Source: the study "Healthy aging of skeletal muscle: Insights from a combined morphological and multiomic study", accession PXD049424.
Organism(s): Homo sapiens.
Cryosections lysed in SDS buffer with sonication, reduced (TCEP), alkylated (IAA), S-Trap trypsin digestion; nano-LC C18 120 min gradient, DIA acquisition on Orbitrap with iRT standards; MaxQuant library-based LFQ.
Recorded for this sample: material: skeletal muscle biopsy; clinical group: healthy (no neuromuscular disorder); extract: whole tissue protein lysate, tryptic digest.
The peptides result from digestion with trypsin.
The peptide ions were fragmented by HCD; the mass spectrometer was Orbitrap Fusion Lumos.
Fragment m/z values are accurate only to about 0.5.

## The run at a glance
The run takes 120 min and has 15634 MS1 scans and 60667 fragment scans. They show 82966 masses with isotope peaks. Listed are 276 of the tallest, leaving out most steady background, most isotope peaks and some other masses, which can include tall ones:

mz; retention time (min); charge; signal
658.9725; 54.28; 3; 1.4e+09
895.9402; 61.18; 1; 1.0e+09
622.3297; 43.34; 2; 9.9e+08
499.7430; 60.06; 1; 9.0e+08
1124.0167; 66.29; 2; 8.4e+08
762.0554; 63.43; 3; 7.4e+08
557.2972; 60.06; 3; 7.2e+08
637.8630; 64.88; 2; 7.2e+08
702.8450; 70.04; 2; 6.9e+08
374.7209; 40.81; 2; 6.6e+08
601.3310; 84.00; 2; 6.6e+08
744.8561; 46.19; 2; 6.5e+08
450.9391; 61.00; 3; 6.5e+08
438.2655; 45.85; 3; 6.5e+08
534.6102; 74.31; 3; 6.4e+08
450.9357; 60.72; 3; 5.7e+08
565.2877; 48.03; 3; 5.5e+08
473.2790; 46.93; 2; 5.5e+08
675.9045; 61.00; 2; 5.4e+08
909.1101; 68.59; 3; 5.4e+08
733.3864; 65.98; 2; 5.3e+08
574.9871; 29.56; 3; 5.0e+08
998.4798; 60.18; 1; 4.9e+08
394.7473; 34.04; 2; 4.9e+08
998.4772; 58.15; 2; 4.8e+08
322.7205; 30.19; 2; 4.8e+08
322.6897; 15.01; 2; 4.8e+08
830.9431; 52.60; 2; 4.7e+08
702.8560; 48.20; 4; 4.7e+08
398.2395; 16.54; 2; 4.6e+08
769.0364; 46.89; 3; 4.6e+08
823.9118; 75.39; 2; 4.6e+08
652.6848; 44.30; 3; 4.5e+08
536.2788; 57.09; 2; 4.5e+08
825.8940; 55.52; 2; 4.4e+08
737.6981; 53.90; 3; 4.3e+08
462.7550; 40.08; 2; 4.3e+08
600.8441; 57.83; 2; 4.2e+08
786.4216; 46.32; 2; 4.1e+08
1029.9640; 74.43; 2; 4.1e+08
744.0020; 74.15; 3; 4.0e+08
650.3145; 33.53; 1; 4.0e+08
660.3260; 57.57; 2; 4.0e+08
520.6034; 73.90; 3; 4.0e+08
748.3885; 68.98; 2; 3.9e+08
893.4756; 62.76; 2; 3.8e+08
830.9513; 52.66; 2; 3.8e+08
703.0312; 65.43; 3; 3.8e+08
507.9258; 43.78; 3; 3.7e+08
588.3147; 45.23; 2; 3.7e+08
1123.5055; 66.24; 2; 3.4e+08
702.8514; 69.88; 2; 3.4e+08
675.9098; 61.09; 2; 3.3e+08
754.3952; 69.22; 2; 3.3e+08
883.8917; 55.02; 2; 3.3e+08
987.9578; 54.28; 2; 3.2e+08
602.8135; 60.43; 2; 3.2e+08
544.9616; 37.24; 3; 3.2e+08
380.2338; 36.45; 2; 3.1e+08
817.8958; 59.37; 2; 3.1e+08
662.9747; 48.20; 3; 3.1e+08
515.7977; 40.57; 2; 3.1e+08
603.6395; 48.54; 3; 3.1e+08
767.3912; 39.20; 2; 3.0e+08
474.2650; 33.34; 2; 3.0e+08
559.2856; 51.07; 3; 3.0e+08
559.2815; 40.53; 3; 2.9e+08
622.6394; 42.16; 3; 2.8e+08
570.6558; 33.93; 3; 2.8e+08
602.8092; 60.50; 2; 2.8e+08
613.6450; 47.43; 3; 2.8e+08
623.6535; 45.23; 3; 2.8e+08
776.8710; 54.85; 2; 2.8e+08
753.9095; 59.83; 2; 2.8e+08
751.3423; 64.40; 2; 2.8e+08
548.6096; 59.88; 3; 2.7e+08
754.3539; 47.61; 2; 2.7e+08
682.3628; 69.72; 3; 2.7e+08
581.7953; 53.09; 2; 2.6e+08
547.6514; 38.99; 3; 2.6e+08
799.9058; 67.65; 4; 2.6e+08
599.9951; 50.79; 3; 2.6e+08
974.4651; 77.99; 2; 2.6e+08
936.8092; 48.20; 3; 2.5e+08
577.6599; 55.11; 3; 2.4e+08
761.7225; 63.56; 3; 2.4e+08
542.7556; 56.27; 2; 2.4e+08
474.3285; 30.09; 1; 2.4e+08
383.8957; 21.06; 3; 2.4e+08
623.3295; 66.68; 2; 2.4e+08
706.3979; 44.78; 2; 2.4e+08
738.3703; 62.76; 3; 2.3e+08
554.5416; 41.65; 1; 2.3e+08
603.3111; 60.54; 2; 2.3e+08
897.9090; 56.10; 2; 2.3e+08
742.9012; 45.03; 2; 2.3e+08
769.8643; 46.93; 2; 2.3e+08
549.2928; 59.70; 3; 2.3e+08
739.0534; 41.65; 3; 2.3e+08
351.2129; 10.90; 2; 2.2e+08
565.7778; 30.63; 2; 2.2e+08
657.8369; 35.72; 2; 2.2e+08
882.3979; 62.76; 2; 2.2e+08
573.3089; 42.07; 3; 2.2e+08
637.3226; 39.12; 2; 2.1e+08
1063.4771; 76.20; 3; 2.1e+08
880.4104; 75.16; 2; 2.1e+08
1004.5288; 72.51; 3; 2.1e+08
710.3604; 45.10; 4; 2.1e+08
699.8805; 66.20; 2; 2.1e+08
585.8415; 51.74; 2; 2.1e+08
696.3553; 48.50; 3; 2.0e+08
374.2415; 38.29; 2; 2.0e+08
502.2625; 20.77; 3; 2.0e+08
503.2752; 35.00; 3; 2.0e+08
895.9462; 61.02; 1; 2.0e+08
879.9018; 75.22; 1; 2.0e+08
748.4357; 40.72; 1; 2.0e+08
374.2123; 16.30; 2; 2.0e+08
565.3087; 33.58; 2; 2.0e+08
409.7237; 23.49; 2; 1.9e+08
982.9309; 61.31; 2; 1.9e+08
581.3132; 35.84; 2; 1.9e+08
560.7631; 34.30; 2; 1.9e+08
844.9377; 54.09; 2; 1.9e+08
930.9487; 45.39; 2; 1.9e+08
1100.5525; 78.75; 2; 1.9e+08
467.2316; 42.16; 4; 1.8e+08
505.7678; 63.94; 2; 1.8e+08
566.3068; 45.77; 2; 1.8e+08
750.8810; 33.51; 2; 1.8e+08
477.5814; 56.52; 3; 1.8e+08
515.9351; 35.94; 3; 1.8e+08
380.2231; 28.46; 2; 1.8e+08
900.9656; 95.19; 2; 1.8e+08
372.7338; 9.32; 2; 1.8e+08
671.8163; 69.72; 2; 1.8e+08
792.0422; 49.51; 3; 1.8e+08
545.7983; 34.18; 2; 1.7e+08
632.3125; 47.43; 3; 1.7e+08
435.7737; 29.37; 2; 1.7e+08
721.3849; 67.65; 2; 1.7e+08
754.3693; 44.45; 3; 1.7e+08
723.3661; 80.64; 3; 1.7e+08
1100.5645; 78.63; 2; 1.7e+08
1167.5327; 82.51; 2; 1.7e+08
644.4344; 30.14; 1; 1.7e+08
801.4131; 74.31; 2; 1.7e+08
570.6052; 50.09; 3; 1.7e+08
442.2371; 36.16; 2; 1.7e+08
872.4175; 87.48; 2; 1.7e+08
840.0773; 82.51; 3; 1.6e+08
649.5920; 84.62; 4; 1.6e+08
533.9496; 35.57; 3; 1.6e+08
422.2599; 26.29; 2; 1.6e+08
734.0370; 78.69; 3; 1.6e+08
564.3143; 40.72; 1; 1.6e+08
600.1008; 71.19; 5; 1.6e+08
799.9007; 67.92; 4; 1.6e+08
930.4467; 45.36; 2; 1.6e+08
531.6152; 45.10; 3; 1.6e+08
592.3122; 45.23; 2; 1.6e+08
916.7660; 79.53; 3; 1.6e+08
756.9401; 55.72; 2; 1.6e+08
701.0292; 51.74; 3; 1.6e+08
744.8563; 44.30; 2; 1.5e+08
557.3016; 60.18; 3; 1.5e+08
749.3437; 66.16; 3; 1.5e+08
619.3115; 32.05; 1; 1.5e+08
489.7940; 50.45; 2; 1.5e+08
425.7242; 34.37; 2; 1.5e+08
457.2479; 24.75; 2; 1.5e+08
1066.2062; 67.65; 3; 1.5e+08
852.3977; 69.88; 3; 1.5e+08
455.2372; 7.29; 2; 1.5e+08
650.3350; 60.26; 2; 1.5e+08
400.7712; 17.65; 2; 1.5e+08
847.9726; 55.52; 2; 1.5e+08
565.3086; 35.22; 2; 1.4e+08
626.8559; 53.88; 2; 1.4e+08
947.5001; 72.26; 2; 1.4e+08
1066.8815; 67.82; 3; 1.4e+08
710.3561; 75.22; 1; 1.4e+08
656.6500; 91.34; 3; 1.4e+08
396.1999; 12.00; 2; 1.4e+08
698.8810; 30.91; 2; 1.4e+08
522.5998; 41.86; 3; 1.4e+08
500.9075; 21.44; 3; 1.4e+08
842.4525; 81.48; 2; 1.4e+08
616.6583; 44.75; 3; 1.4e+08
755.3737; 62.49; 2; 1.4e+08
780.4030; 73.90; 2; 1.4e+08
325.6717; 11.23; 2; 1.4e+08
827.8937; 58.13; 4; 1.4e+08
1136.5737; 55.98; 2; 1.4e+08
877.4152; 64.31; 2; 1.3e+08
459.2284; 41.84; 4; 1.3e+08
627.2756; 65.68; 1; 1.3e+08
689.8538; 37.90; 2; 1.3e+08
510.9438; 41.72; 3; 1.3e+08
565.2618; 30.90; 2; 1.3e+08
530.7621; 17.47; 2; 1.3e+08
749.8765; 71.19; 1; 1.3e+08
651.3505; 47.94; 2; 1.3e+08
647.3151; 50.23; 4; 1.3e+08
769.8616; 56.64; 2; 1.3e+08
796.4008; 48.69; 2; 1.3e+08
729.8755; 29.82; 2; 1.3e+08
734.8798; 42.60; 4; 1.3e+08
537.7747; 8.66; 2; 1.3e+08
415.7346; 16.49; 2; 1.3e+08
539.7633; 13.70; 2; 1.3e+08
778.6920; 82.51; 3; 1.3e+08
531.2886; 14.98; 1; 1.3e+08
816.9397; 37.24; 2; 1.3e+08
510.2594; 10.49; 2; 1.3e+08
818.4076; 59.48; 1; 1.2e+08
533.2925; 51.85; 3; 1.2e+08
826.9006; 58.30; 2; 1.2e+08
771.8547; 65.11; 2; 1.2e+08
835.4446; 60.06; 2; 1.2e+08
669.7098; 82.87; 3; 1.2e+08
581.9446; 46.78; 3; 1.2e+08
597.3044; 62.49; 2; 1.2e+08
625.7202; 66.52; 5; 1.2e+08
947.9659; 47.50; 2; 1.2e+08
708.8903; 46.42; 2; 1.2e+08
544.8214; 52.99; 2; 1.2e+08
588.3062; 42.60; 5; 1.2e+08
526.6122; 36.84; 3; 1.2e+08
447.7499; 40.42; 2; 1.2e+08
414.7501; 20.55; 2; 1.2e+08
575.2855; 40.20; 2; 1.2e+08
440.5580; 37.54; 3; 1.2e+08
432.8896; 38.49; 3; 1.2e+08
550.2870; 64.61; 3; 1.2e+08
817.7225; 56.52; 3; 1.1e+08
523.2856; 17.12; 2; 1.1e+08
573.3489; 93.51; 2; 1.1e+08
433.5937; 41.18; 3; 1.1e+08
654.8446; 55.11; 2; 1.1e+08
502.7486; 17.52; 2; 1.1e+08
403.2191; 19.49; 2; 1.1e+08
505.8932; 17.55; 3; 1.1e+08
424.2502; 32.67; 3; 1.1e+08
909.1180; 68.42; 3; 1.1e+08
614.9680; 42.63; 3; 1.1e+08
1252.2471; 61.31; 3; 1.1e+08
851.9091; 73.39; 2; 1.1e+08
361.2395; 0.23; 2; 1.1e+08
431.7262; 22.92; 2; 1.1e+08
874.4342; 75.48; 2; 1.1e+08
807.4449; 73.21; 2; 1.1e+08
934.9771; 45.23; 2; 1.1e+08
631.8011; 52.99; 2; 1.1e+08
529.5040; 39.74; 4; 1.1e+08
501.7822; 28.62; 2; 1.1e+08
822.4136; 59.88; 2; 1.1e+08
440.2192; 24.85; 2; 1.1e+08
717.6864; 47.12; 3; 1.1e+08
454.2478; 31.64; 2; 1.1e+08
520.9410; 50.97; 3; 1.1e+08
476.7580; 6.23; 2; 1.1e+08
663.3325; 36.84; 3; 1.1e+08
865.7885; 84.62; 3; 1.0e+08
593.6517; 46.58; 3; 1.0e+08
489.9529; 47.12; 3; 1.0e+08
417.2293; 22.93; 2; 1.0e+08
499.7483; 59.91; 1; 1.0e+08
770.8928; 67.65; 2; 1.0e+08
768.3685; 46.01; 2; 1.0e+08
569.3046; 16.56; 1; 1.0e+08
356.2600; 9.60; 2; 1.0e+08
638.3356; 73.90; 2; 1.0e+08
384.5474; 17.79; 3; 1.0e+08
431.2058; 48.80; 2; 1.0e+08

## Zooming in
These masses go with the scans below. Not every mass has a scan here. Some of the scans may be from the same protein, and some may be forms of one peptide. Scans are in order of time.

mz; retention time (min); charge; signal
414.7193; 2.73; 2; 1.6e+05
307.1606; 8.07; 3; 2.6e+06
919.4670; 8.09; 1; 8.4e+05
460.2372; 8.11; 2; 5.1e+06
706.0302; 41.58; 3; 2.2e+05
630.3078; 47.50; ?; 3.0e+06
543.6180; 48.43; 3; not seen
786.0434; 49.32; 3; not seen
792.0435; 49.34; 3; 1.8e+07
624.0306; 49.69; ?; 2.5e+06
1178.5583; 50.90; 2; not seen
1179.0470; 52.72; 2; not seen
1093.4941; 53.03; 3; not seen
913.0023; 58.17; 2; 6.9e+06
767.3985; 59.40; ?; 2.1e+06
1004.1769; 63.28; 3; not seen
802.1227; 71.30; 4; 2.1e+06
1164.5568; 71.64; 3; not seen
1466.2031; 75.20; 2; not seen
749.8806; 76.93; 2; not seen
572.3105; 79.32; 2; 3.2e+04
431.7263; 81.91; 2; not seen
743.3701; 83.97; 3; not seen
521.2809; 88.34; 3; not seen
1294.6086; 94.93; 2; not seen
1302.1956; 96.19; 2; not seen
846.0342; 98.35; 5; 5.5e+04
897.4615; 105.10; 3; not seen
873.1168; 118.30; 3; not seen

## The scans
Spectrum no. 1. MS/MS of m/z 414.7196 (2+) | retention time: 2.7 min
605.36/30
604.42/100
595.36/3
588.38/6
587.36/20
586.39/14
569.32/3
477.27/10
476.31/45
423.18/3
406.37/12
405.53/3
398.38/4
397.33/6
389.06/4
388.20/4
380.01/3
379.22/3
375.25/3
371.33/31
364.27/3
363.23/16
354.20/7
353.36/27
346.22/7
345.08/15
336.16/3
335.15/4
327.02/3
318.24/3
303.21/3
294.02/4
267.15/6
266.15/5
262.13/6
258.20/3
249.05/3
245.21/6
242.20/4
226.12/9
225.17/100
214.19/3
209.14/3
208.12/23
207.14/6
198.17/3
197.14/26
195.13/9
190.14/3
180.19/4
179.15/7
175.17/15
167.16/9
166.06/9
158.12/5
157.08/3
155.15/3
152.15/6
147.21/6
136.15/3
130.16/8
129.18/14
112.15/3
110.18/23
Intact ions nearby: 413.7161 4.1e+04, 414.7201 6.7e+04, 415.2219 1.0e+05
Interpreted peaks: {"225.17": "b2", "604.42": "y5", "476.31": "y4", "371.33": "y6^2", "605.36": "y5 isotope", "197.14": "a2", "110.18": "immonium H", "208.12": "b2-NH3", "587.36": "y5-NH3", "363.23": "y3", "175.17": "y1", "586.39": "y5-H2O", "477.27": "y4 isotope", "207.14": "b2-H2O", "245.21": "y2-NH3", "588.38": "y5-NH3 isotope", "262.13": "y2", "158.12": "y1-NH3", "335.15": "b3-H2O", "364.27": "y3 isotope"}
Interpretation: SHQITSR, probability 99%
Source protein: Reticulon-2 (RTN2, O75298)

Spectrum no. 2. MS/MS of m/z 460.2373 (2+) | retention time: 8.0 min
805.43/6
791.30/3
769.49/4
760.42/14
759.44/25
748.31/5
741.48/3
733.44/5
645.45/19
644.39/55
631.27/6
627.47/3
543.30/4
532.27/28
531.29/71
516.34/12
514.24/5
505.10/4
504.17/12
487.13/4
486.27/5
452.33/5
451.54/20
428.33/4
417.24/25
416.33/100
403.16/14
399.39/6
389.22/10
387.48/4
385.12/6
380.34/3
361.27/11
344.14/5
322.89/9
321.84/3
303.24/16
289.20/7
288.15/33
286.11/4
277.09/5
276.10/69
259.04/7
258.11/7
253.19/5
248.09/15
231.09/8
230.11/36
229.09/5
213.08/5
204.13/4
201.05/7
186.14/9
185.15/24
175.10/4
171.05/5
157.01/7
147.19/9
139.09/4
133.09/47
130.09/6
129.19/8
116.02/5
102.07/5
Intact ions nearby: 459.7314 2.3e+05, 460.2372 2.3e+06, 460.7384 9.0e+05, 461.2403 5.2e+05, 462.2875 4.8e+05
Interpreted peaks: {"416.33": "y3", "531.29": "y4", "276.10": "b2", "644.39": "y5", "133.09": "a1", "532.27": "y4 isotope", "759.44": "y6", "417.24": "y3 isotope", "451.54": "parent-H2O^2", "645.45": "y5 isotope", "303.24": "y2", "248.09": "a2", "760.42": "y6 isotope", "504.17": "b4", "361.27": "a3", "389.22": "b3", "322.89": "y5^2", "147.19": "y1", "129.19": "y1-H2O", "258.11": "b2-H2O", "399.39": "y3-NH3", "486.27": "b4-H2O", "505.10": "b4 isotope", "380.34": "y6^2", "741.48": "y6-H2O", "627.47": "y5-NH3"}
Interpretation: C[Carbamidomethyl]DIDIRK, probability 99%
Source protein: Actin, alpha skeletal muscle (ACTA1, P68133) (or a close relative)

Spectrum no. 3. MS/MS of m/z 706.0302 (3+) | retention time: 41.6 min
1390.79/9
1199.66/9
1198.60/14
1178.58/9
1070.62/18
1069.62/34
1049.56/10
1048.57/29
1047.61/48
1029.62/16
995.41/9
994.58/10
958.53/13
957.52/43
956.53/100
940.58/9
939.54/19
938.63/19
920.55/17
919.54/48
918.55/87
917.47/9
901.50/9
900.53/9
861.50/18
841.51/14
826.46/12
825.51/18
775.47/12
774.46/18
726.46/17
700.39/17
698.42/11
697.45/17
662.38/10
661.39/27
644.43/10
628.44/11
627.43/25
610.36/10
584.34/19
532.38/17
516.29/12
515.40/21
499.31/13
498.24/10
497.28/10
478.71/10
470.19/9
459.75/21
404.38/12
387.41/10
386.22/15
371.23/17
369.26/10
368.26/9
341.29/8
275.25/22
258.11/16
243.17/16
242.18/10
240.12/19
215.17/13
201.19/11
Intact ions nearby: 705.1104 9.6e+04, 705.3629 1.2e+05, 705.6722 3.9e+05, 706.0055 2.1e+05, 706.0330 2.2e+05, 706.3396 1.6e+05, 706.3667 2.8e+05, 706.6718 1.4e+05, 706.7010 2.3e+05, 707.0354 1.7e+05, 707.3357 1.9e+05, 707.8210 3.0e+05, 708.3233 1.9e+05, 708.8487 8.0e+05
Interpreted peaks: none
Interpretation: no peptide assigned

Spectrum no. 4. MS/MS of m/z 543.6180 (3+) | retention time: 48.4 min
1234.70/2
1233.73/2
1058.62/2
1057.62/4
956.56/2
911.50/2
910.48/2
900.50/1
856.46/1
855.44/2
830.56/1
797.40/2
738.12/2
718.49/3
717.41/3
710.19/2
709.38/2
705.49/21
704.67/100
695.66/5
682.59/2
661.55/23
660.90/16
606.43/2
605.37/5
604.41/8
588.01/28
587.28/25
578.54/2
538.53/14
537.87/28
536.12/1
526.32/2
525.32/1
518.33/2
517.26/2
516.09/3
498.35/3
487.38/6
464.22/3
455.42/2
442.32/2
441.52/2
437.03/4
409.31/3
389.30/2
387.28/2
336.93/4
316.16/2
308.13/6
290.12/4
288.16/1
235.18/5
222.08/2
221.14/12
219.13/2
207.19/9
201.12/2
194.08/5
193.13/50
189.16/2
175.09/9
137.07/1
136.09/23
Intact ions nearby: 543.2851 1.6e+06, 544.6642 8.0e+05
Interpreted peaks: {"704.67": "y12^2", "193.13": "a2", "537.87": "y9^2", "587.28": "y10^2", "136.09": "immonium Y", "660.90": "y11^2", "221.14": "b2", "175.09": "y1", "487.38": "y8^2", "308.13": "b3", "290.12": "b3-H2O", "336.93": "y5^2", "1057.62": "y9-NH3", "718.49": "b13-H2O^2", "498.35": "y4-H2O", "387.28": "y3", "1058.62": "y9-NH3 isotope"}
Interpretation: GYSFVTTAEREIVR at M+1, probability 90%
Source protein: Actin, alpha skeletal muscle (ACTA1, P68133) (or a close relative)

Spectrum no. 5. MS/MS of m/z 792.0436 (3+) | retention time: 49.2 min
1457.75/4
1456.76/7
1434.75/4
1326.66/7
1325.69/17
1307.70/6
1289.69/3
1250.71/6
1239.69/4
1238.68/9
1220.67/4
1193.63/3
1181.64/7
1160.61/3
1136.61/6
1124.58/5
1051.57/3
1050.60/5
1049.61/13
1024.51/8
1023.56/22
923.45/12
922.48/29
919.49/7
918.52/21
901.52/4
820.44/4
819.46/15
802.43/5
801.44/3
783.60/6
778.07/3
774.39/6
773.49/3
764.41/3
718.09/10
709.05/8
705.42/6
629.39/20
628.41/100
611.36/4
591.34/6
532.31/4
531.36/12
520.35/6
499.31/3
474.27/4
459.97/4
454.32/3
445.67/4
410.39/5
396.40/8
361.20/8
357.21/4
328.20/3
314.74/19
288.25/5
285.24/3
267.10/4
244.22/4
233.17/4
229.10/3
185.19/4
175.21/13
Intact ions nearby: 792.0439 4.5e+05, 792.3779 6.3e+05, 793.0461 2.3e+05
Interpreted peaks: {"628.41": "y6", "922.48": "y8", "1023.56": "y9", "918.52": "b8", "629.39": "y6 isotope", "314.74": "y6^2", "1325.69": "y13", "819.46": "b7", "175.21": "y1", "1049.61": "b9", "923.45": "y8 isotope", "531.36": "y5", "718.09": "b14-H2O^2", "1238.68": "y12", "361.20": "y3", "1024.51": "y9 isotope", "396.40": "y7^2", "919.49": "b8 isotope", "1181.64": "y11", "1456.76": "y14", "1326.66": "y13 isotope", "520.35": "b4", "1307.70": "y13-H2O", "705.42": "b6", "1136.61": "b10", "1250.71": "b12", "410.39": "b7^2", "1124.58": "y10", "802.43": "b7-NH3", "1050.60": "b9 isotope", "1239.69": "y12 isotope", "820.44": "b7 isotope", "1434.75": "b14-H2O", "474.27": "y4", "244.22": "b2", "901.52": "b8-NH3", "532.31": "y5 isotope", "357.21": "b3", "1220.67": "y12-H2O", "1457.75": "y14 isotope", "459.97": "b8^2", "801.44": "b7-H2O", "1193.63": "b11", "773.49": "y7-H2O"}
Interpretation: KDLYANNVMSGGTTMYPGIADR, probability 99%
Source protein: Actin, alpha skeletal muscle (ACTA1, P68133)

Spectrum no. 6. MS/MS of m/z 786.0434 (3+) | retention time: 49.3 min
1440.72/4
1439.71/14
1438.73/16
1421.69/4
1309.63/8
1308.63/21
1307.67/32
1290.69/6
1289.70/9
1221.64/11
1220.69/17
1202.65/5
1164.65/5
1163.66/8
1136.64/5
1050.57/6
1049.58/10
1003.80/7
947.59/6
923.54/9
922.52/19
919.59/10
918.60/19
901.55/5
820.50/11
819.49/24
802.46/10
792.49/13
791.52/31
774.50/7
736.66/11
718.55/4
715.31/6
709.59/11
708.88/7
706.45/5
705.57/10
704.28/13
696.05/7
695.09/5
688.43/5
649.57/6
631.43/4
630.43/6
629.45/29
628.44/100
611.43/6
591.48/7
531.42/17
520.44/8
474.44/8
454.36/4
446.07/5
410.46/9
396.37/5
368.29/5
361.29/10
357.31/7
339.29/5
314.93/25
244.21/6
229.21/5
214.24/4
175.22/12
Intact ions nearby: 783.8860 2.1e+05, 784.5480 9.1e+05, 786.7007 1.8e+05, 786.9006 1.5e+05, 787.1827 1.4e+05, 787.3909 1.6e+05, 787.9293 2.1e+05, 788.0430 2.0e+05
Interpreted peaks: {"628.44": "y6", "1307.67": "y13", "791.52": "y7", "629.45": "y6 isotope", "314.93": "y6^2", "819.49": "b7", "1308.63": "y13 isotope", "922.52": "y8", "918.60": "b8", "531.42": "y5", "1220.69": "y12", "1438.73": "y14", "1439.71": "y14 isotope", "792.49": "y7 isotope", "175.22": "y1", "820.50": "b7 isotope", "1221.64": "y12 isotope", "919.59": "b8 isotope", "1049.58": "b9", "705.57": "b6", "361.29": "y3", "802.46": "b7-NH3", "923.54": "y8 isotope", "1289.70": "y13-H2O", "410.46": "b7^2", "474.44": "y4", "1163.66": "y11", "520.44": "b4", "708.88": "b14-H2O^2", "357.31": "b3", "591.48": "b5", "1050.57": "b9 isotope", "244.21": "b2", "1136.64": "b10", "901.55": "b8-NH3", "706.45": "b6 isotope", "396.37": "y7^2", "1202.65": "y12-H2O", "688.43": "b6-NH3", "1164.65": "y11 isotope", "339.29": "b3-H2O", "1421.69": "y14-NH3"}
Interpretation: KDLYANNVMSGGT[Dehydrated]TMYPGIADR, probability 45%; KDLYANNVMSGGTT[Dehydrated]MYPGIADR, probability 40%
Source protein: Actin, alpha skeletal muscle (ACTA1, P68133)

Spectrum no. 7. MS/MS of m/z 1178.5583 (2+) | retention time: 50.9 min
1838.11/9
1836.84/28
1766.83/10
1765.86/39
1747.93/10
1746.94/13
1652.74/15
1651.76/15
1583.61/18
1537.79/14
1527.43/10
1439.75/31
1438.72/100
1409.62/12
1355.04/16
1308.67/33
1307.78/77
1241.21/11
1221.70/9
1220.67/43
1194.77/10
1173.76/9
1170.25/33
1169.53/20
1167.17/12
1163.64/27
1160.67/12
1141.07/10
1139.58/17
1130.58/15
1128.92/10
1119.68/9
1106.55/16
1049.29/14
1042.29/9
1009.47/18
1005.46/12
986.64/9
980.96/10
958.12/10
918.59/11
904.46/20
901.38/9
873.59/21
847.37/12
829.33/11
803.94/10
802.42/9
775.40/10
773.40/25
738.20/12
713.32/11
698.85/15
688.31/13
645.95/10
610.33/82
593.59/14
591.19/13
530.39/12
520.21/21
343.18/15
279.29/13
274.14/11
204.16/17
Compared with scan 5, the neutral mass is about 18.01 Da lighter. Shared peaks include scan 5's b4 and b8. Shifted by that mass: scan 5's y3 to 343.18, y6 to 610.33, y8 to 904.46, y9 to 1005.46, y10 to 1106.55.
Interpreted peaks: {"1438.72": "y14", "610.33": "y6", "1307.78": "y13", "1220.67": "y12", "1765.86": "y17", "1308.67": "y13 isotope", "1439.75": "y14 isotope", "1836.84": "y18", "1163.64": "y11", "773.40": "y7", "520.21": "b4", "904.46": "y8", "1169.53": "parent-H2O^2", "1583.61": "b15", "1106.55": "y10", "1652.74": "y16 isotope", "343.18": "y3", "1651.76": "y16", "1537.79": "y15", "1746.94": "b16", "688.31": "b6-NH3", "591.19": "b5", "1005.46": "y9", "918.59": "b8", "1747.93": "b16 isotope", "1766.83": "y17 isotope", "802.42": "b7-NH3", "901.38": "b8-NH3", "1221.70": "y12 isotope"}
Interpretation: KDLYANNVMSGGTTMYPGIAD[Dehydrated]R, probability 80%
Source protein: Actin, alpha skeletal muscle (ACTA1, P68133), if the peptide is right

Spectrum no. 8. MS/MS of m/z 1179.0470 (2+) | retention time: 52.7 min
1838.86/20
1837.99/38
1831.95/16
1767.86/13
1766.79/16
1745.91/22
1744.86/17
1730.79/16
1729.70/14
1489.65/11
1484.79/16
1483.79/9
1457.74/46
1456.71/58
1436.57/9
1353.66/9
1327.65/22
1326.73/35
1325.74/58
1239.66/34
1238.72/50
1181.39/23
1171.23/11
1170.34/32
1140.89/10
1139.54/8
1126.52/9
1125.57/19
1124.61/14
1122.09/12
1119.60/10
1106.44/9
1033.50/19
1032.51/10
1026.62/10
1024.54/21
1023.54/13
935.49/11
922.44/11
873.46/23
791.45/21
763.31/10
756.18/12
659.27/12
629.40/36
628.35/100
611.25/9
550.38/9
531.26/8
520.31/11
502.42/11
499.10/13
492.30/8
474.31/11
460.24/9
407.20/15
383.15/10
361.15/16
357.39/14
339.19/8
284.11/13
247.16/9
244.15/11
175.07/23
Interpreted peaks: {"628.35": "y6", "1325.74": "y13", "1456.71": "y14", "1238.72": "y12", "1457.74": "y14 isotope", "1837.99": "y18", "629.40": "y6 isotope", "1326.73": "y13 isotope", "1239.66": "y12 isotope", "1170.34": "parent-H2O^2", "175.07": "y1", "1181.39": "y11", "873.46": "a8", "791.45": "y7", "1838.86": "y18 isotope", "1766.79": "y17", "1730.79": "b16 isotope", "361.15": "y3", "357.39": "b3", "1729.70": "b16", "1124.61": "y10", "1767.86": "y17 isotope", "1023.54": "y9", "244.15": "b2", "922.44": "y8", "502.42": "b4-H2O", "520.31": "b4", "474.31": "y4", "1032.51": "b9", "1119.60": "b10", "492.30": "a4", "531.26": "y5", "339.19": "b3-H2O"}
Interpretation: KDLYAN[Ammonia-loss]NVMSGGTTMYPGIADR, probability 35%; KDLYANN[Ammonia-loss]VMSGGTTMYPGIADR, probability 35%
Source protein: Actin, alpha skeletal muscle (ACTA1, P68133), if the peptide is right

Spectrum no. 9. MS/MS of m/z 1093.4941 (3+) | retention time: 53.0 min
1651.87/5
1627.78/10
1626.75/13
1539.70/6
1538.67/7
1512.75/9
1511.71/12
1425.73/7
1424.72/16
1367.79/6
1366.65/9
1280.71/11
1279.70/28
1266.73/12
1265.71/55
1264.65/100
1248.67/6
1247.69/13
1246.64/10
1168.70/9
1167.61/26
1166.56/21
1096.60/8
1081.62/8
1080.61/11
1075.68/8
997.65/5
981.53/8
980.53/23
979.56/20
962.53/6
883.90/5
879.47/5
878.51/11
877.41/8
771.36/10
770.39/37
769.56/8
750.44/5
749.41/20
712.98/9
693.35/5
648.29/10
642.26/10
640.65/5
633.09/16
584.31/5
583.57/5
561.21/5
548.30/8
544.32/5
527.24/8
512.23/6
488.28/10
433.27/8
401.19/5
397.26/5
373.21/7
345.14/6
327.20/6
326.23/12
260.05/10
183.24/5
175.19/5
Interpreted peaks: {"1264.65": "y12", "1265.71": "y12 isotope", "770.39": "b7", "1279.70": "b12", "1167.61": "y11", "980.53": "b9", "1166.56": "b11", "979.56": "y9", "749.41": "y7", "633.09": "y12^2", "1424.72": "y13", "1626.75": "y15", "1247.69": "y12-NH3", "1511.71": "y14", "1080.61": "y10", "1280.71": "b12 isotope", "878.51": "y8", "1246.64": "y12-H2O", "771.36": "b7 isotope", "648.29": "y6", "1627.78": "y15 isotope", "1512.75": "y14 isotope", "1366.65": "b13", "1168.70": "y11 isotope", "548.30": "b10^2", "433.27": "y4", "981.53": "b9 isotope", "527.24": "b5", "1081.62": "y10 isotope", "1425.73": "y13 isotope", "1538.67": "b15", "1367.79": "b13 isotope", "1248.67": "y12-NH3 isotope", "1539.70": "b15 isotope", "883.90": "b17^2", "750.44": "y7 isotope", "544.32": "y5-NH3", "1651.87": "b16", "879.47": "y8 isotope", "640.65": "b12^2"}
Interpretation: KPADDQDPIDALSGDLDSC[Carbamidomethyl]PSTTETSQNTAK at M+1, probability 90%
Source protein: Calpastatin (CAST, P20810)

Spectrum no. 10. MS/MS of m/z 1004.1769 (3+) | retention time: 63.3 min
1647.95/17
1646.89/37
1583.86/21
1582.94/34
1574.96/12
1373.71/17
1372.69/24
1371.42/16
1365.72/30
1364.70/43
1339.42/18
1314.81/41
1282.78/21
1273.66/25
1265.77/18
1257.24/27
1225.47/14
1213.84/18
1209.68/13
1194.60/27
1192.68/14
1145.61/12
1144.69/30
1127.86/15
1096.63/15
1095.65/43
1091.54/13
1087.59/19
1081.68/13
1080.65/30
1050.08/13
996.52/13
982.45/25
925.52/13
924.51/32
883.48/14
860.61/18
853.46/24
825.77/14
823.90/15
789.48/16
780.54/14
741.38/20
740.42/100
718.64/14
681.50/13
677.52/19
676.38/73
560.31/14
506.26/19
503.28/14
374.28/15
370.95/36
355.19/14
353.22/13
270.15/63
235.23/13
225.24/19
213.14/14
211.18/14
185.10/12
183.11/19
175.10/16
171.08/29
Interpreted peaks: {"740.42": "y6", "270.15": "b3", "1364.70": "b14", "1314.81": "y24^2", "1646.89": "y14", "370.95": "y6^2", "924.51": "y8", "1144.69": "y10", "1365.72": "b14 isotope", "171.08": "b2", "1257.24": "y23^2", "1273.66": "y11", "853.46": "y7", "741.38": "y6 isotope", "506.26": "y4", "1087.59": "y9", "1265.77": "b13", "1213.84": "y22^2", "860.61": "b17-H2O^2", "1647.95": "y14 isotope", "1371.42": "y25^2", "175.10": "y1", "823.90": "y14^2", "1127.86": "y20^2", "925.52": "y8 isotope", "996.52": "b11-H2O", "1145.61": "y10 isotope", "1574.96": "b16"}
Interpretation: GIVLDSGDGVTHNVPIYEGYALPHAIM[Oxidation]R, probability 95%; GIVLDSGDGVTHNVPIYEGYALP[Oxidation]HAIMR, probability 5%
Source protein: Actin, alpha skeletal muscle (ACTA1, P68133) (or a close relative)

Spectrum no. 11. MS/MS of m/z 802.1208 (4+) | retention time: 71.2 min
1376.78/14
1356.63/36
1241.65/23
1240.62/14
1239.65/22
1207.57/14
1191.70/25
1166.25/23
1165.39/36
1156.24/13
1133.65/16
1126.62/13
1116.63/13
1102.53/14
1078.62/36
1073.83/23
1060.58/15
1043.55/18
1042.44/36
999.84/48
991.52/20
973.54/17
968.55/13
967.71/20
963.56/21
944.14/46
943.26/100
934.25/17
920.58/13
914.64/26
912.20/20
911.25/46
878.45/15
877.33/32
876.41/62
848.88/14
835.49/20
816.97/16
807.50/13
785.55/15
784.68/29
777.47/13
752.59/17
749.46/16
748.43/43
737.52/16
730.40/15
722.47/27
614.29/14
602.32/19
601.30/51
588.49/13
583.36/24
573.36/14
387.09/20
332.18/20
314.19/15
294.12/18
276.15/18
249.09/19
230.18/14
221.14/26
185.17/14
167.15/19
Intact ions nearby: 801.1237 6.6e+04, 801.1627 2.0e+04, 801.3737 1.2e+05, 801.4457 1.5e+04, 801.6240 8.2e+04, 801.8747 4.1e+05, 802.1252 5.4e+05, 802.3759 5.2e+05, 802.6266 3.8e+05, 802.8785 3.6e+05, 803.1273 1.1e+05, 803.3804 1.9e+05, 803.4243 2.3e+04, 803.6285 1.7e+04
Interpreted peaks: {"943.26": "y17^2", "876.41": "b7", "601.30": "b5", "999.84": "y18^2", "748.43": "b6", "1042.44": "b9-H2O", "1165.39": "y21^2", "877.33": "b7 isotope", "784.68": "y14^2", "914.64": "y16^2", "583.36": "b5-H2O", "1239.65": "y10", "387.09": "b3", "602.32": "b5 isotope", "294.12": "y2", "1043.55": "b9-H2O isotope", "276.15": "y2-H2O", "973.54": "y8 or b8", "749.46": "b6 isotope", "1060.58": "b9", "730.40": "b6-H2O", "1240.62": "y10 isotope", "230.18": "a2", "1102.53": "y9", "1207.57": "b10", "573.36": "a5", "848.88": "y15^2", "1116.63": "y20^2 or b20^2", "1156.24": "y21-H2O^2", "777.47": "y21^3"}
Interpretation: C[Carbamidomethyl]PETLFQPSFIGMESAGIHETTYNSIM[Oxidation]K at M+1, probability 70%; C[Carbamidomethyl]PETLFQ[Deamidated]PSFIGMESAGIHETTYNSIM[Oxidation]K, probability 5%
Source protein: Actin, alpha skeletal muscle (ACTA1, P68133) (or a close relative), if the peptide is right

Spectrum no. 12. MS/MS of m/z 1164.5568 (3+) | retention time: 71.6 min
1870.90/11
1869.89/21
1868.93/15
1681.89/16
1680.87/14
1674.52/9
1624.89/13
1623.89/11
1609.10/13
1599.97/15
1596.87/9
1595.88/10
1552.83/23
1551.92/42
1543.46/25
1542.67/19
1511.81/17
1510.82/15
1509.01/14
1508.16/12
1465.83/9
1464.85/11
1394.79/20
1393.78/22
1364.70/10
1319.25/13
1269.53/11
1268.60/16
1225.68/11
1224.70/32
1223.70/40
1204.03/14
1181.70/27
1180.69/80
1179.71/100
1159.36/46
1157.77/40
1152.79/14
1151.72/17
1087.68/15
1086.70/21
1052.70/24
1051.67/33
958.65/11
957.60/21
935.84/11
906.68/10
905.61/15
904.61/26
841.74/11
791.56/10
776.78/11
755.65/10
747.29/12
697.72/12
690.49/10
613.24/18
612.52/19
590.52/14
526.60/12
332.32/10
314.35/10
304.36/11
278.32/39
Interpreted peaks: {"1179.71": "b9", "1180.69": "b9 isotope", "1551.92": "y14", "1223.70": "y10", "278.32": "y2", "1051.67": "b8", "1224.70": "y10 isotope", "904.61": "b7", "1052.70": "b8 isotope", "1552.83": "y14 isotope", "1393.78": "y12", "1869.89": "y17 isotope", "1086.70": "y9", "957.60": "y8", "1394.79": "y12 isotope", "612.52": "y10^2", "1151.72": "a9", "1868.93": "y17", "1087.68": "y9 isotope", "1510.82": "b12", "905.61": "b7 isotope", "1204.03": "b21^2", "1680.87": "y15 or b14", "590.52": "b9^2", "1624.89": "b13 isotope", "526.60": "b8^2", "697.72": "y12^2", "1508.16": "b26^2", "1623.89": "b13", "304.36": "b2", "958.65": "y8 isotope", "1464.85": "y13", "776.78": "y14^2", "690.49": "b5", "755.65": "y6", "791.56": "b6", "1465.83": "y13 isotope"}
Interpretation: FRC[Carbamidomethyl]PETLFQPSFIGMESAGIHETTYNSIMK, probability 99%
Source protein: Actin, alpha skeletal muscle (ACTA1, P68133) (or a close relative)

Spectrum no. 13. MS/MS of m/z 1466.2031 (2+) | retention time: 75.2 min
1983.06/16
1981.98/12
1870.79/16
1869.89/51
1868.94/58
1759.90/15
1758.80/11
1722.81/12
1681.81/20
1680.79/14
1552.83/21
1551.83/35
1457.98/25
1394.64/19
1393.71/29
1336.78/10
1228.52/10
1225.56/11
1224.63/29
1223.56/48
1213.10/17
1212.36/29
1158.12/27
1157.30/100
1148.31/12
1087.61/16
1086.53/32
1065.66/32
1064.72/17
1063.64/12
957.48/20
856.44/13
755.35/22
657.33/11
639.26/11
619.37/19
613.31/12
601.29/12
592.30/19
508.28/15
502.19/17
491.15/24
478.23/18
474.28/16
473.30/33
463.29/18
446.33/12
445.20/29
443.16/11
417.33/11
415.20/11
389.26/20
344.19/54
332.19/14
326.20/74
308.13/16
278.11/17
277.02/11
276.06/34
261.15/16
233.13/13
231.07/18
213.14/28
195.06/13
Against scan 12, this peptide measures about 560.26 Da lighter. The peaks in common include that scan's y2, y6, y8, y9, y10, y12, y14 and y17. Moved by the same mass: that scan's b6 to 231.07 (b2 here), b7 to 344.19 (b3 here), b8 to 491.15 (b4 here), b9 to 619.37 (b5 here), b13 to 1063.64 (b9 here).
Interpreted peaks: {"1157.30": "y21^2", "326.20": "b3-H2O", "1868.94": "y17", "344.19": "b3", "1869.89": "y17 isotope", "1223.56": "y10", "1551.83": "y14", "473.30": "b4-H2O", "1086.53": "y9", "1224.63": "y10 isotope", "1393.71": "y12", "213.14": "b2-H2O", "491.15": "b4", "755.35": "y6", "1552.83": "y14 isotope", "957.48": "y8", "619.37": "b5", "592.30": "y5", "1394.64": "y12 isotope", "463.29": "a4", "478.23": "y4", "231.07": "b2", "278.11": "y2", "1983.06": "y18 isotope", "261.15": "y2-NH3", "1087.61": "y9 isotope", "1680.79": "y15", "856.44": "y7", "601.29": "b5-H2O", "1063.64": "b9", "1981.98": "y18", "1336.78": "y11"}
Interpretation: ETLFQPSFIGMESAGIHETTYNSIMK, probability 99%
Source protein: Actin, alpha skeletal muscle (ACTA1, P68133) (or a close relative)

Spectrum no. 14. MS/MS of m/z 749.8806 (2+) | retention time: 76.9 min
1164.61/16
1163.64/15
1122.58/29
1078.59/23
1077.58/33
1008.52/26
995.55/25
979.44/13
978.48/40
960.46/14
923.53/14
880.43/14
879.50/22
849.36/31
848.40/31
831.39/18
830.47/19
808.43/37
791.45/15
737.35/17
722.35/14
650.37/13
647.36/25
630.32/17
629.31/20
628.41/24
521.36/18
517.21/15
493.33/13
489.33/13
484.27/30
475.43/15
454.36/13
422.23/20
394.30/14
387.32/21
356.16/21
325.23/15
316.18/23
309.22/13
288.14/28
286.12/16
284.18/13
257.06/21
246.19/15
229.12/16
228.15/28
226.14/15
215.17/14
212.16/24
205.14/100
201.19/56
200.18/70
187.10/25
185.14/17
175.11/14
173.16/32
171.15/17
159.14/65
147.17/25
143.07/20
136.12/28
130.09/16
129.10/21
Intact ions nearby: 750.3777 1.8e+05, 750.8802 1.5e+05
Interpreted peaks: {"978.48": "y9", "808.43": "b8", "1077.58": "y10", "849.36": "y8", "1122.58": "b11", "228.15": "y2-H2O", "1008.52": "b10", "147.17": "y1", "1078.59": "y10 isotope", "879.50": "b9", "129.10": "y1-H2O", "422.23": "b4", "521.36": "b5", "737.35": "b7", "791.45": "b8-NH3", "246.19": "y2", "394.30": "a4", "960.46": "y9-H2O", "880.43": "b9 isotope", "979.44": "y9 isotope", "309.22": "b3", "650.37": "b6", "493.33": "a5"}
Interpretation: PPNIVESAAENMVK, probability 99%
Source protein: Succinate--CoA ligase [ADP-forming] subunit beta, mitochondrial (SUCLA2, Q9P2R7)

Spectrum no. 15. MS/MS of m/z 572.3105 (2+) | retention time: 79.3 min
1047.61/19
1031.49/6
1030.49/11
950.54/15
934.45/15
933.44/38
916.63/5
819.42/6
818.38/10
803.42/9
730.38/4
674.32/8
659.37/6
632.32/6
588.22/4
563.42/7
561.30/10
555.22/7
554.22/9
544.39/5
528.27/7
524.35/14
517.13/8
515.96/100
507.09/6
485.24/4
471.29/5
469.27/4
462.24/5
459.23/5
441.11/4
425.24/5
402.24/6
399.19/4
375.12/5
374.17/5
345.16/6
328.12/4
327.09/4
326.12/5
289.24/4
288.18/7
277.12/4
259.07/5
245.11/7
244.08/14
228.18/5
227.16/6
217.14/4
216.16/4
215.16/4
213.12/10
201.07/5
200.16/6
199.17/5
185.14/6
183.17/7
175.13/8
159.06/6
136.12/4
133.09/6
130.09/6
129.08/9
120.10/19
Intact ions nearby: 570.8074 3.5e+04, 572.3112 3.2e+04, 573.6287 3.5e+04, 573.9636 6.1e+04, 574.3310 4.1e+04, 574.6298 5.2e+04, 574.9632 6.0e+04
Interpreted peaks: none
Interpretation: not identified

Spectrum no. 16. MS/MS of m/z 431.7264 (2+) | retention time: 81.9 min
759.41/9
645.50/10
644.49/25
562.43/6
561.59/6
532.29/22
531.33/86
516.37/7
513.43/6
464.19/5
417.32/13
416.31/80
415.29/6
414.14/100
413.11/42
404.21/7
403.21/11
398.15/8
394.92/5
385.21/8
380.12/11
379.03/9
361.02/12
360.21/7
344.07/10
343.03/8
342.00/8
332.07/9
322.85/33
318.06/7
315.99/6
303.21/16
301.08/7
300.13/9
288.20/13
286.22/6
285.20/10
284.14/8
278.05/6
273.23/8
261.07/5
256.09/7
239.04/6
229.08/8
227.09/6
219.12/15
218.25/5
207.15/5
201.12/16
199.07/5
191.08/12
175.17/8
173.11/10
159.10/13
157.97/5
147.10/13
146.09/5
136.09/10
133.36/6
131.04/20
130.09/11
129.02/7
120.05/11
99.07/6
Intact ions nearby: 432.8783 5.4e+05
Against scan 2, the neutral mass is about 57.02 Da lighter. Shared peaks include that scan's y1, y2, y3, y4, y5, y5^2 and y6. Shifted by that mass: scan 2's b2 to 219.12, b3 to 332.07.
Interpreted peaks: {"531.33": "y4", "416.31": "y3", "322.85": "y5^2", "644.49": "y5", "532.29": "y4 isotope", "201.12": "b2-H2O", "303.21": "y2", "219.12": "b2", "147.10": "y1", "417.32": "y3 isotope", "191.08": "a2", "130.09": "y1-NH3", "285.20": "y2-H2O", "645.50": "y5 isotope", "759.41": "y6", "332.07": "b3", "129.02": "y1-H2O"}
Interpretation: CDIDIRK, probability 99%
Source protein: Actin, alpha skeletal muscle (ACTA1, P68133) (or a close relative)

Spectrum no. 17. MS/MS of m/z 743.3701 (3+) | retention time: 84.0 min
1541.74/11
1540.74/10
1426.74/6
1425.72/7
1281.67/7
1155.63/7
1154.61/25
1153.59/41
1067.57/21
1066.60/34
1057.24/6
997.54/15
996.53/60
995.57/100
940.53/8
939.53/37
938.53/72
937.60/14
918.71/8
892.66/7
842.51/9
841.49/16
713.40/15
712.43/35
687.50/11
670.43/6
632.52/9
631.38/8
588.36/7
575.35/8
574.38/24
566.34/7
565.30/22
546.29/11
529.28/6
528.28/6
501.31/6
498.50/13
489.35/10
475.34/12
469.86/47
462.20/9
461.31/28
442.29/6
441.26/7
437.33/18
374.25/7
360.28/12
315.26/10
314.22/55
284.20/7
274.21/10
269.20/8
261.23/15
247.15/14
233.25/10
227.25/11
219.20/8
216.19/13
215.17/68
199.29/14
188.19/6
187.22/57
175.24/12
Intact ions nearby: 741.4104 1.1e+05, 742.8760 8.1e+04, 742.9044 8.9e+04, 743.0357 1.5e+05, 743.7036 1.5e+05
Interpreted peaks: {"995.57": "y8", "938.53": "y7", "215.17": "b2", "996.53": "y8 isotope", "187.22": "a2", "314.22": "b3", "469.86": "y7^2", "1153.59": "y10", "939.53": "y7 isotope", "712.43": "y5", "1066.60": "y9", "461.31": "b4", "1154.61": "y10 isotope", "574.38": "b5", "565.30": "y4", "1067.57": "y9 isotope", "437.33": "y3", "841.49": "y6", "498.50": "y8^2", "175.24": "y1", "687.50": "b6", "1541.74": "y14 isotope", "1540.74": "y14", "274.21": "y2", "462.20": "b4 isotope", "632.52": "y11-H2O^2", "842.51": "y6 isotope", "219.20": "y3^2", "575.35": "b5 isotope", "1281.67": "y11", "1425.72": "y13", "566.34": "y4 isotope", "1426.74": "y13 isotope", "670.43": "b6-NH3"}
Interpretation: DVVFLIDGSQSAGPEFQYVR at M+1, probability 85%
Source protein: Collagen alpha-3(VI) chain (COL6A3, P12111)

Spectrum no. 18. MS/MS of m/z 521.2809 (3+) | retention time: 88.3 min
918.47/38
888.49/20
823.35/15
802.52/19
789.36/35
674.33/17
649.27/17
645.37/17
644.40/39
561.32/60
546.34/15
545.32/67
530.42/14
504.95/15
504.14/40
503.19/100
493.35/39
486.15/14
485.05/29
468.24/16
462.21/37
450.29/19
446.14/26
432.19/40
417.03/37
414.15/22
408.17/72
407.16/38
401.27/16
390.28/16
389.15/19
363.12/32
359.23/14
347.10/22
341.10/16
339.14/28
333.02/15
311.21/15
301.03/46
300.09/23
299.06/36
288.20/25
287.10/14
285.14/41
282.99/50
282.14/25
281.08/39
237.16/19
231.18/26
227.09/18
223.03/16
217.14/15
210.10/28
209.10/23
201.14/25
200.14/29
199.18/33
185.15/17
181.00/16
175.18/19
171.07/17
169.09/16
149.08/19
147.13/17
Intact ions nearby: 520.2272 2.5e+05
Interpreted peaks: {"545.32": "b4", "561.32": "y5", "285.14": "b2", "432.19": "b3", "644.40": "b5", "918.47": "y8", "462.21": "y4", "789.36": "y7", "414.15": "b3-H2O", "347.10": "y3", "888.49": "b7", "147.13": "y1", "674.33": "y6", "645.37": "b5 isotope", "546.34": "b4 isotope"}
Interpretation: HFFLVEDLVDSLK, probability 99%
Source protein: Reticulon-2 (RTN2, O75298)

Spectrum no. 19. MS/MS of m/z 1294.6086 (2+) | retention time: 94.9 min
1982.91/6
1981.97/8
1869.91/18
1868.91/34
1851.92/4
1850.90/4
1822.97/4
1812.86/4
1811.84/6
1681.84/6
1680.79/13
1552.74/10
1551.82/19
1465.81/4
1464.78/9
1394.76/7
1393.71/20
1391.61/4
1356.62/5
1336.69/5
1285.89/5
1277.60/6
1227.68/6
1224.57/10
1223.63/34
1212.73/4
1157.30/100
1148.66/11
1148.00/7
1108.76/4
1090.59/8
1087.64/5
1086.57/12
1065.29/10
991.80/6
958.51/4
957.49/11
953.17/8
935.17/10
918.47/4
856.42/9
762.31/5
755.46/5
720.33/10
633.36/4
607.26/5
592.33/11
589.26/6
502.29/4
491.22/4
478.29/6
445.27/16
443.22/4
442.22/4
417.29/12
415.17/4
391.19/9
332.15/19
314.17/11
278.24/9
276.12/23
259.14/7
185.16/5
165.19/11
Relative to scan 13, this peptide measures about 343.19 Da lighter. Shared peaks include that scan's y10, y11, y12, y14, y15, y17, y18 and y21^2. Shifted by that mass: that scan's b5 to 276.12 (b2 here), b9 to 720.33 (b6 here).
Interpreted peaks: {"1157.30": "y21^2", "1223.63": "y10", "1868.91": "y17", "276.12": "b2", "1393.71": "y12", "1551.82": "y14", "1869.91": "y17 isotope", "1680.79": "y15", "1086.57": "y9", "957.49": "y8", "592.33": "y5", "935.17": "y17^2", "1065.29": "y19^2", "1552.74": "y14 isotope", "720.33": "b6", "1224.57": "y10 isotope", "278.24": "y2", "391.19": "y3", "1464.78": "y13", "856.42": "y7", "1981.97": "y18", "259.14": "b2-NH3", "1394.76": "y12 isotope", "1681.84": "y15 isotope", "1811.84": "y16", "589.26": "b5-H2O", "1982.91": "y18 isotope", "991.80": "y18^2", "478.29": "y4", "755.46": "y6", "1087.64": "y9 isotope", "607.26": "b5", "1336.69": "y11", "958.51": "y8 isotope", "443.22": "b4-NH3", "442.22": "b4-H2O", "1812.86": "y16 isotope", "1108.76": "y20^2", "1465.81": "y13 isotope", "1850.90": "y17-H2O"}
Interpretation: FQPSFIGMESAGIHETTYNSIMK, probability 99%
Source protein: Actin, alpha skeletal muscle (ACTA1, P68133) (or a close relative)

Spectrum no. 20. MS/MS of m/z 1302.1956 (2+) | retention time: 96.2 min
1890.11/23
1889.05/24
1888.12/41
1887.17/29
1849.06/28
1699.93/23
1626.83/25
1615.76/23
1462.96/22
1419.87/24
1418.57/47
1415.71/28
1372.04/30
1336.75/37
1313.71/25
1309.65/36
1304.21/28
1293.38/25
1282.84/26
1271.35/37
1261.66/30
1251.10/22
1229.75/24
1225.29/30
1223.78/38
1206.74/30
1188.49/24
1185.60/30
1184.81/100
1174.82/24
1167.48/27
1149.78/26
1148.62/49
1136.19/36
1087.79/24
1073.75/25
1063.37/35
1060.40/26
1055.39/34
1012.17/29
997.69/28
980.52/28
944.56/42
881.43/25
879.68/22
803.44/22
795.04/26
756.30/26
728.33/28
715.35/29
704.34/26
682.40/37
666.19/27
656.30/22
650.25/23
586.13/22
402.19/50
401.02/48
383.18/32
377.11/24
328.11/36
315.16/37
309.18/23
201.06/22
Interpreted peaks: none
Interpretation: no peptide assigned

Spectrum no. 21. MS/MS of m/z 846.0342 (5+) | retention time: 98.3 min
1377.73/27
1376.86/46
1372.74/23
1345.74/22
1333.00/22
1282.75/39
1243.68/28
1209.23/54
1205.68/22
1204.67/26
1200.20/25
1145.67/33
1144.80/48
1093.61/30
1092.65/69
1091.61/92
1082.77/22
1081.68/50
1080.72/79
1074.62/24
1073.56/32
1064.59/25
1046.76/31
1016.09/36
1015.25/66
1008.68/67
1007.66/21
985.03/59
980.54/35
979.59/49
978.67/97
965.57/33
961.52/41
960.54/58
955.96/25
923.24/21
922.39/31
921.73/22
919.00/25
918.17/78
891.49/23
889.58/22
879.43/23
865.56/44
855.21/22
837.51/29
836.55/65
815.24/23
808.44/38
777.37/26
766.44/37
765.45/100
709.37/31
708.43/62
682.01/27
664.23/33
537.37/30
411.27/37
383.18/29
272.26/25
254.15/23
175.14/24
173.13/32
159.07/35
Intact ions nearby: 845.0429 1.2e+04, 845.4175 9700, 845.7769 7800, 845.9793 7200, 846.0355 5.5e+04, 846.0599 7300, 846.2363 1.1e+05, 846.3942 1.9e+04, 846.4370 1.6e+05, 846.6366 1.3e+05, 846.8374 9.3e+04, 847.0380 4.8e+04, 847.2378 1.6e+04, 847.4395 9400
Interpreted peaks: {"765.45": "y7", "1091.61": "b10", "1080.72": "y18^2", "918.17": "y23^3", "1092.65": "b10 isotope", "1015.25": "y17^2", "836.55": "y8", "708.43": "y6", "960.54": "b9-H2O", "1144.80": "y19^2", "865.56": "y15^2", "961.52": "b9-H2O isotope", "766.44": "y7 isotope", "411.27": "y3", "159.07": "immonium W", "965.57": "y9", "664.23": "b5", "1073.56": "b10-H2O", "709.37": "y6 isotope", "837.51": "y8 isotope", "383.18": "y7^2", "1243.68": "y11", "682.01": "b13^2", "1204.67": "b11", "777.37": "b6", "175.14": "y1", "1372.74": "y12", "891.49": "b8", "815.24": "y14^2", "1333.00": "y22^2", "855.21": "y21^3", "1345.74": "b13-NH3", "1205.68": "b11 isotope"}
Interpretation: KYSVWIGGSILASLSTFQQMWITKQEYDEAGPSIVHR, probability 99%
Source protein: Actin, alpha skeletal muscle (ACTA1, P68133)

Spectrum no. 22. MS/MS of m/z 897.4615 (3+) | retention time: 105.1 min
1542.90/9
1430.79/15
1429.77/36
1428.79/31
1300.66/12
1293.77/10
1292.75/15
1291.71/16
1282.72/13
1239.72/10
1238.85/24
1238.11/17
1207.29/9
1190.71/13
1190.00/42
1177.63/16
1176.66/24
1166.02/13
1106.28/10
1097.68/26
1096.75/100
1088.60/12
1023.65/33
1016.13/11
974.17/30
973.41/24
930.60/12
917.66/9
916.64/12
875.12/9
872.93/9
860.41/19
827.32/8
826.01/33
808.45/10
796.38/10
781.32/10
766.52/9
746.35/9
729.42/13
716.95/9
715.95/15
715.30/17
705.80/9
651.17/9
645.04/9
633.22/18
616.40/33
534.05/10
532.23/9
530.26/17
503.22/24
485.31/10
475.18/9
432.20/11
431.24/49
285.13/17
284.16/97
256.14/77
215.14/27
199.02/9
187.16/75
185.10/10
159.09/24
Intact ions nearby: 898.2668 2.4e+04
Interpreted peaks: {"1096.75": "y18^2", "284.16": "a3", "187.16": "a2", "1190.00": "y19^2", "1429.77": "y11", "616.40": "y5", "1023.65": "y17^2", "826.01": "y20^3", "974.17": "y16^2", "215.14": "b2", "503.22": "y4", "159.09": "immonium W", "1238.85": "y20^2", "715.30": "y11^2", "1430.79": "y11 isotope", "729.42": "y6", "930.60": "y15^2", "485.31": "y4-H2O", "872.93": "y14^2", "1542.90": "y12"}
Interpretation: TIPWFVSDTTIHDFN[Deamidated]WLIEQVK, probability 60%; TIPWFVSDTTIHDFNWLIEQVK at M+1, probability 10%
Source protein: Damage-control phosphatase ARMT1 (ARMT1, Q9H993), if the peptide is right

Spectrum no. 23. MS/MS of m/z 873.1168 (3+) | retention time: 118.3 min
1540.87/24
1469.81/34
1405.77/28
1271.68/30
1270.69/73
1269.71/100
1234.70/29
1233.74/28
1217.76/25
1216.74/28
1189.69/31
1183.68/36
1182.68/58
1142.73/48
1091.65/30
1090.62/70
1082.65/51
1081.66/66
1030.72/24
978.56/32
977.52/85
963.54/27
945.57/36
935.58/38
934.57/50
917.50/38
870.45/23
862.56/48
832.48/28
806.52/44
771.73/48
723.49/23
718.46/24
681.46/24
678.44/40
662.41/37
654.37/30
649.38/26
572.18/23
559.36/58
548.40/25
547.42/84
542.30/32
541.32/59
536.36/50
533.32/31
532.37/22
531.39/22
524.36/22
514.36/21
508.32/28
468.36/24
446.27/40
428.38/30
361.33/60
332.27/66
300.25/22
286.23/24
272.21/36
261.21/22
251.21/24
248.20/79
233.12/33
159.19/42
Interpreted peaks: {"1269.71": "y10", "547.42": "y4", "248.20": "y2", "1270.69": "y10 isotope", "332.27": "b3-H2O", "1081.66": "y8", "361.33": "y3", "541.32": "y8^2", "1182.68": "y9", "1082.65": "y8 isotope", "934.57": "y7", "536.36": "b4", "806.52": "y6", "159.19": "immonium W", "678.44": "y5", "935.58": "y7 isotope", "945.57": "b9-H2O", "1469.81": "y12", "1234.70": "b12", "508.32": "a4", "1216.74": "b12-H2O", "832.48": "b8-H2O", "963.54": "b9", "649.38": "b5", "1217.76": "b12-H2O isotope", "548.40": "y4 isotope", "1540.87": "y13", "251.21": "b2"}
Interpretation: YSVWIGGSILASLSTFQQMWITK at M+1, probability 70%; YSVWIGGSILASLSTFQ[Deamidated]QMWITK, probability 10%
Source protein: Actin, alpha skeletal muscle (ACTA1, P68133), if the peptide is right

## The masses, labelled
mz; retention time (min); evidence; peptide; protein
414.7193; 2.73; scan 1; SHQITSR; RTN2
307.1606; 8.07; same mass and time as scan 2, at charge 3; C[Carbamidomethyl]DIDIRK; ACTA1 (or a close relative)
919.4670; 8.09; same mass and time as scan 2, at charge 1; C[Carbamidomethyl]DIDIRK; ACTA1 (or a close relative)
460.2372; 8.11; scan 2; C[Carbamidomethyl]DIDIRK; ACTA1 (or a close relative)
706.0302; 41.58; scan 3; unassigned; -
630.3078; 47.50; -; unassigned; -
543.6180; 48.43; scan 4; GYSFVTTAEREIVR at M+1; ACTA1 (or a close relative)
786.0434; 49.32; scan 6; KDLYANNVMSGGT[Dehydrated]TMYPGIADR (site uncertain); ACTA1
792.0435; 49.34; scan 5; KDLYANNVMSGGTTMYPGIADR; ACTA1
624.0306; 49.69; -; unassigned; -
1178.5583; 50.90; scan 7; KDLYANNVMSGGTTMYPGIAD[Dehydrated]R (uncertain); ACTA1, if the peptide is right
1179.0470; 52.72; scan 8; KDLYAN[Ammonia-loss]NVMSGGTTMYPGIADR (only a guess); ACTA1, if the peptide is right
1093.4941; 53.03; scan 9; KPADDQDPIDALSGDLDSC[Carbamidomethyl]PSTTETSQNTAK at M+1; CAST
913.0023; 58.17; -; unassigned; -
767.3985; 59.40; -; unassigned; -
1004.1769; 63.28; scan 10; GIVLDSGDGVTHNVPIYEGYALPHAIM[Oxidation]R (site uncertain); ACTA1 (or a close relative)
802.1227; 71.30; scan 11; C[Carbamidomethyl]PETLFQPSFIGMESAGIHETTYNSIM[Oxidation]K at M+1 (uncertain); ACTA1 (or a close relative), if the peptide is right
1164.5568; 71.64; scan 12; FRC[Carbamidomethyl]PETLFQPSFIGMESAGIHETTYNSIMK; ACTA1 (or a close relative)
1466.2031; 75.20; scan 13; ETLFQPSFIGMESAGIHETTYNSIMK; ACTA1 (or a close relative)
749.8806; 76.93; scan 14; PPNIVESAAENMVK; SUCLA2
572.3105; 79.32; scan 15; unassigned; -
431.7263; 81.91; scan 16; CDIDIRK; ACTA1 (or a close relative)
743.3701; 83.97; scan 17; DVVFLIDGSQSAGPEFQYVR at M+1; COL6A3
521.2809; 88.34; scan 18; HFFLVEDLVDSLK; RTN2
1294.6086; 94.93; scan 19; FQPSFIGMESAGIHETTYNSIMK; ACTA1 (or a close relative)
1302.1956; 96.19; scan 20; unassigned; -
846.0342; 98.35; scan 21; KYSVWIGGSILASLSTFQQMWITKQEYDEAGPSIVHR; ACTA1
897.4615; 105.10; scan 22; TIPWFVSDTTIHDFN[Deamidated]WLIEQVK (uncertain); ARMT1, if the peptide is right
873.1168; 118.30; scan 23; YSVWIGGSILASLSTFQQMWITK at M+1 (uncertain); ACTA1, if the peptide is right

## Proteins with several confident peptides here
- Scans 1 and 18: 2 peptides of Reticulon-2 (RTN2, O75298). These scans cover residues 432-438 and 448-460 of its 545 residues.
- Scans 2, 4, 5, 6, 10, 12, 13, 16, 19 and 21: 8 peptides of Actin, alpha skeletal muscle (ACTA1, P68133). These scans cover residues 152-179, 199-212, 257-314 and 338-374 of its 377 residues. 6 of the peptides could also come from a close relative. Scans 7, 8, 11 and 23 may belong here too.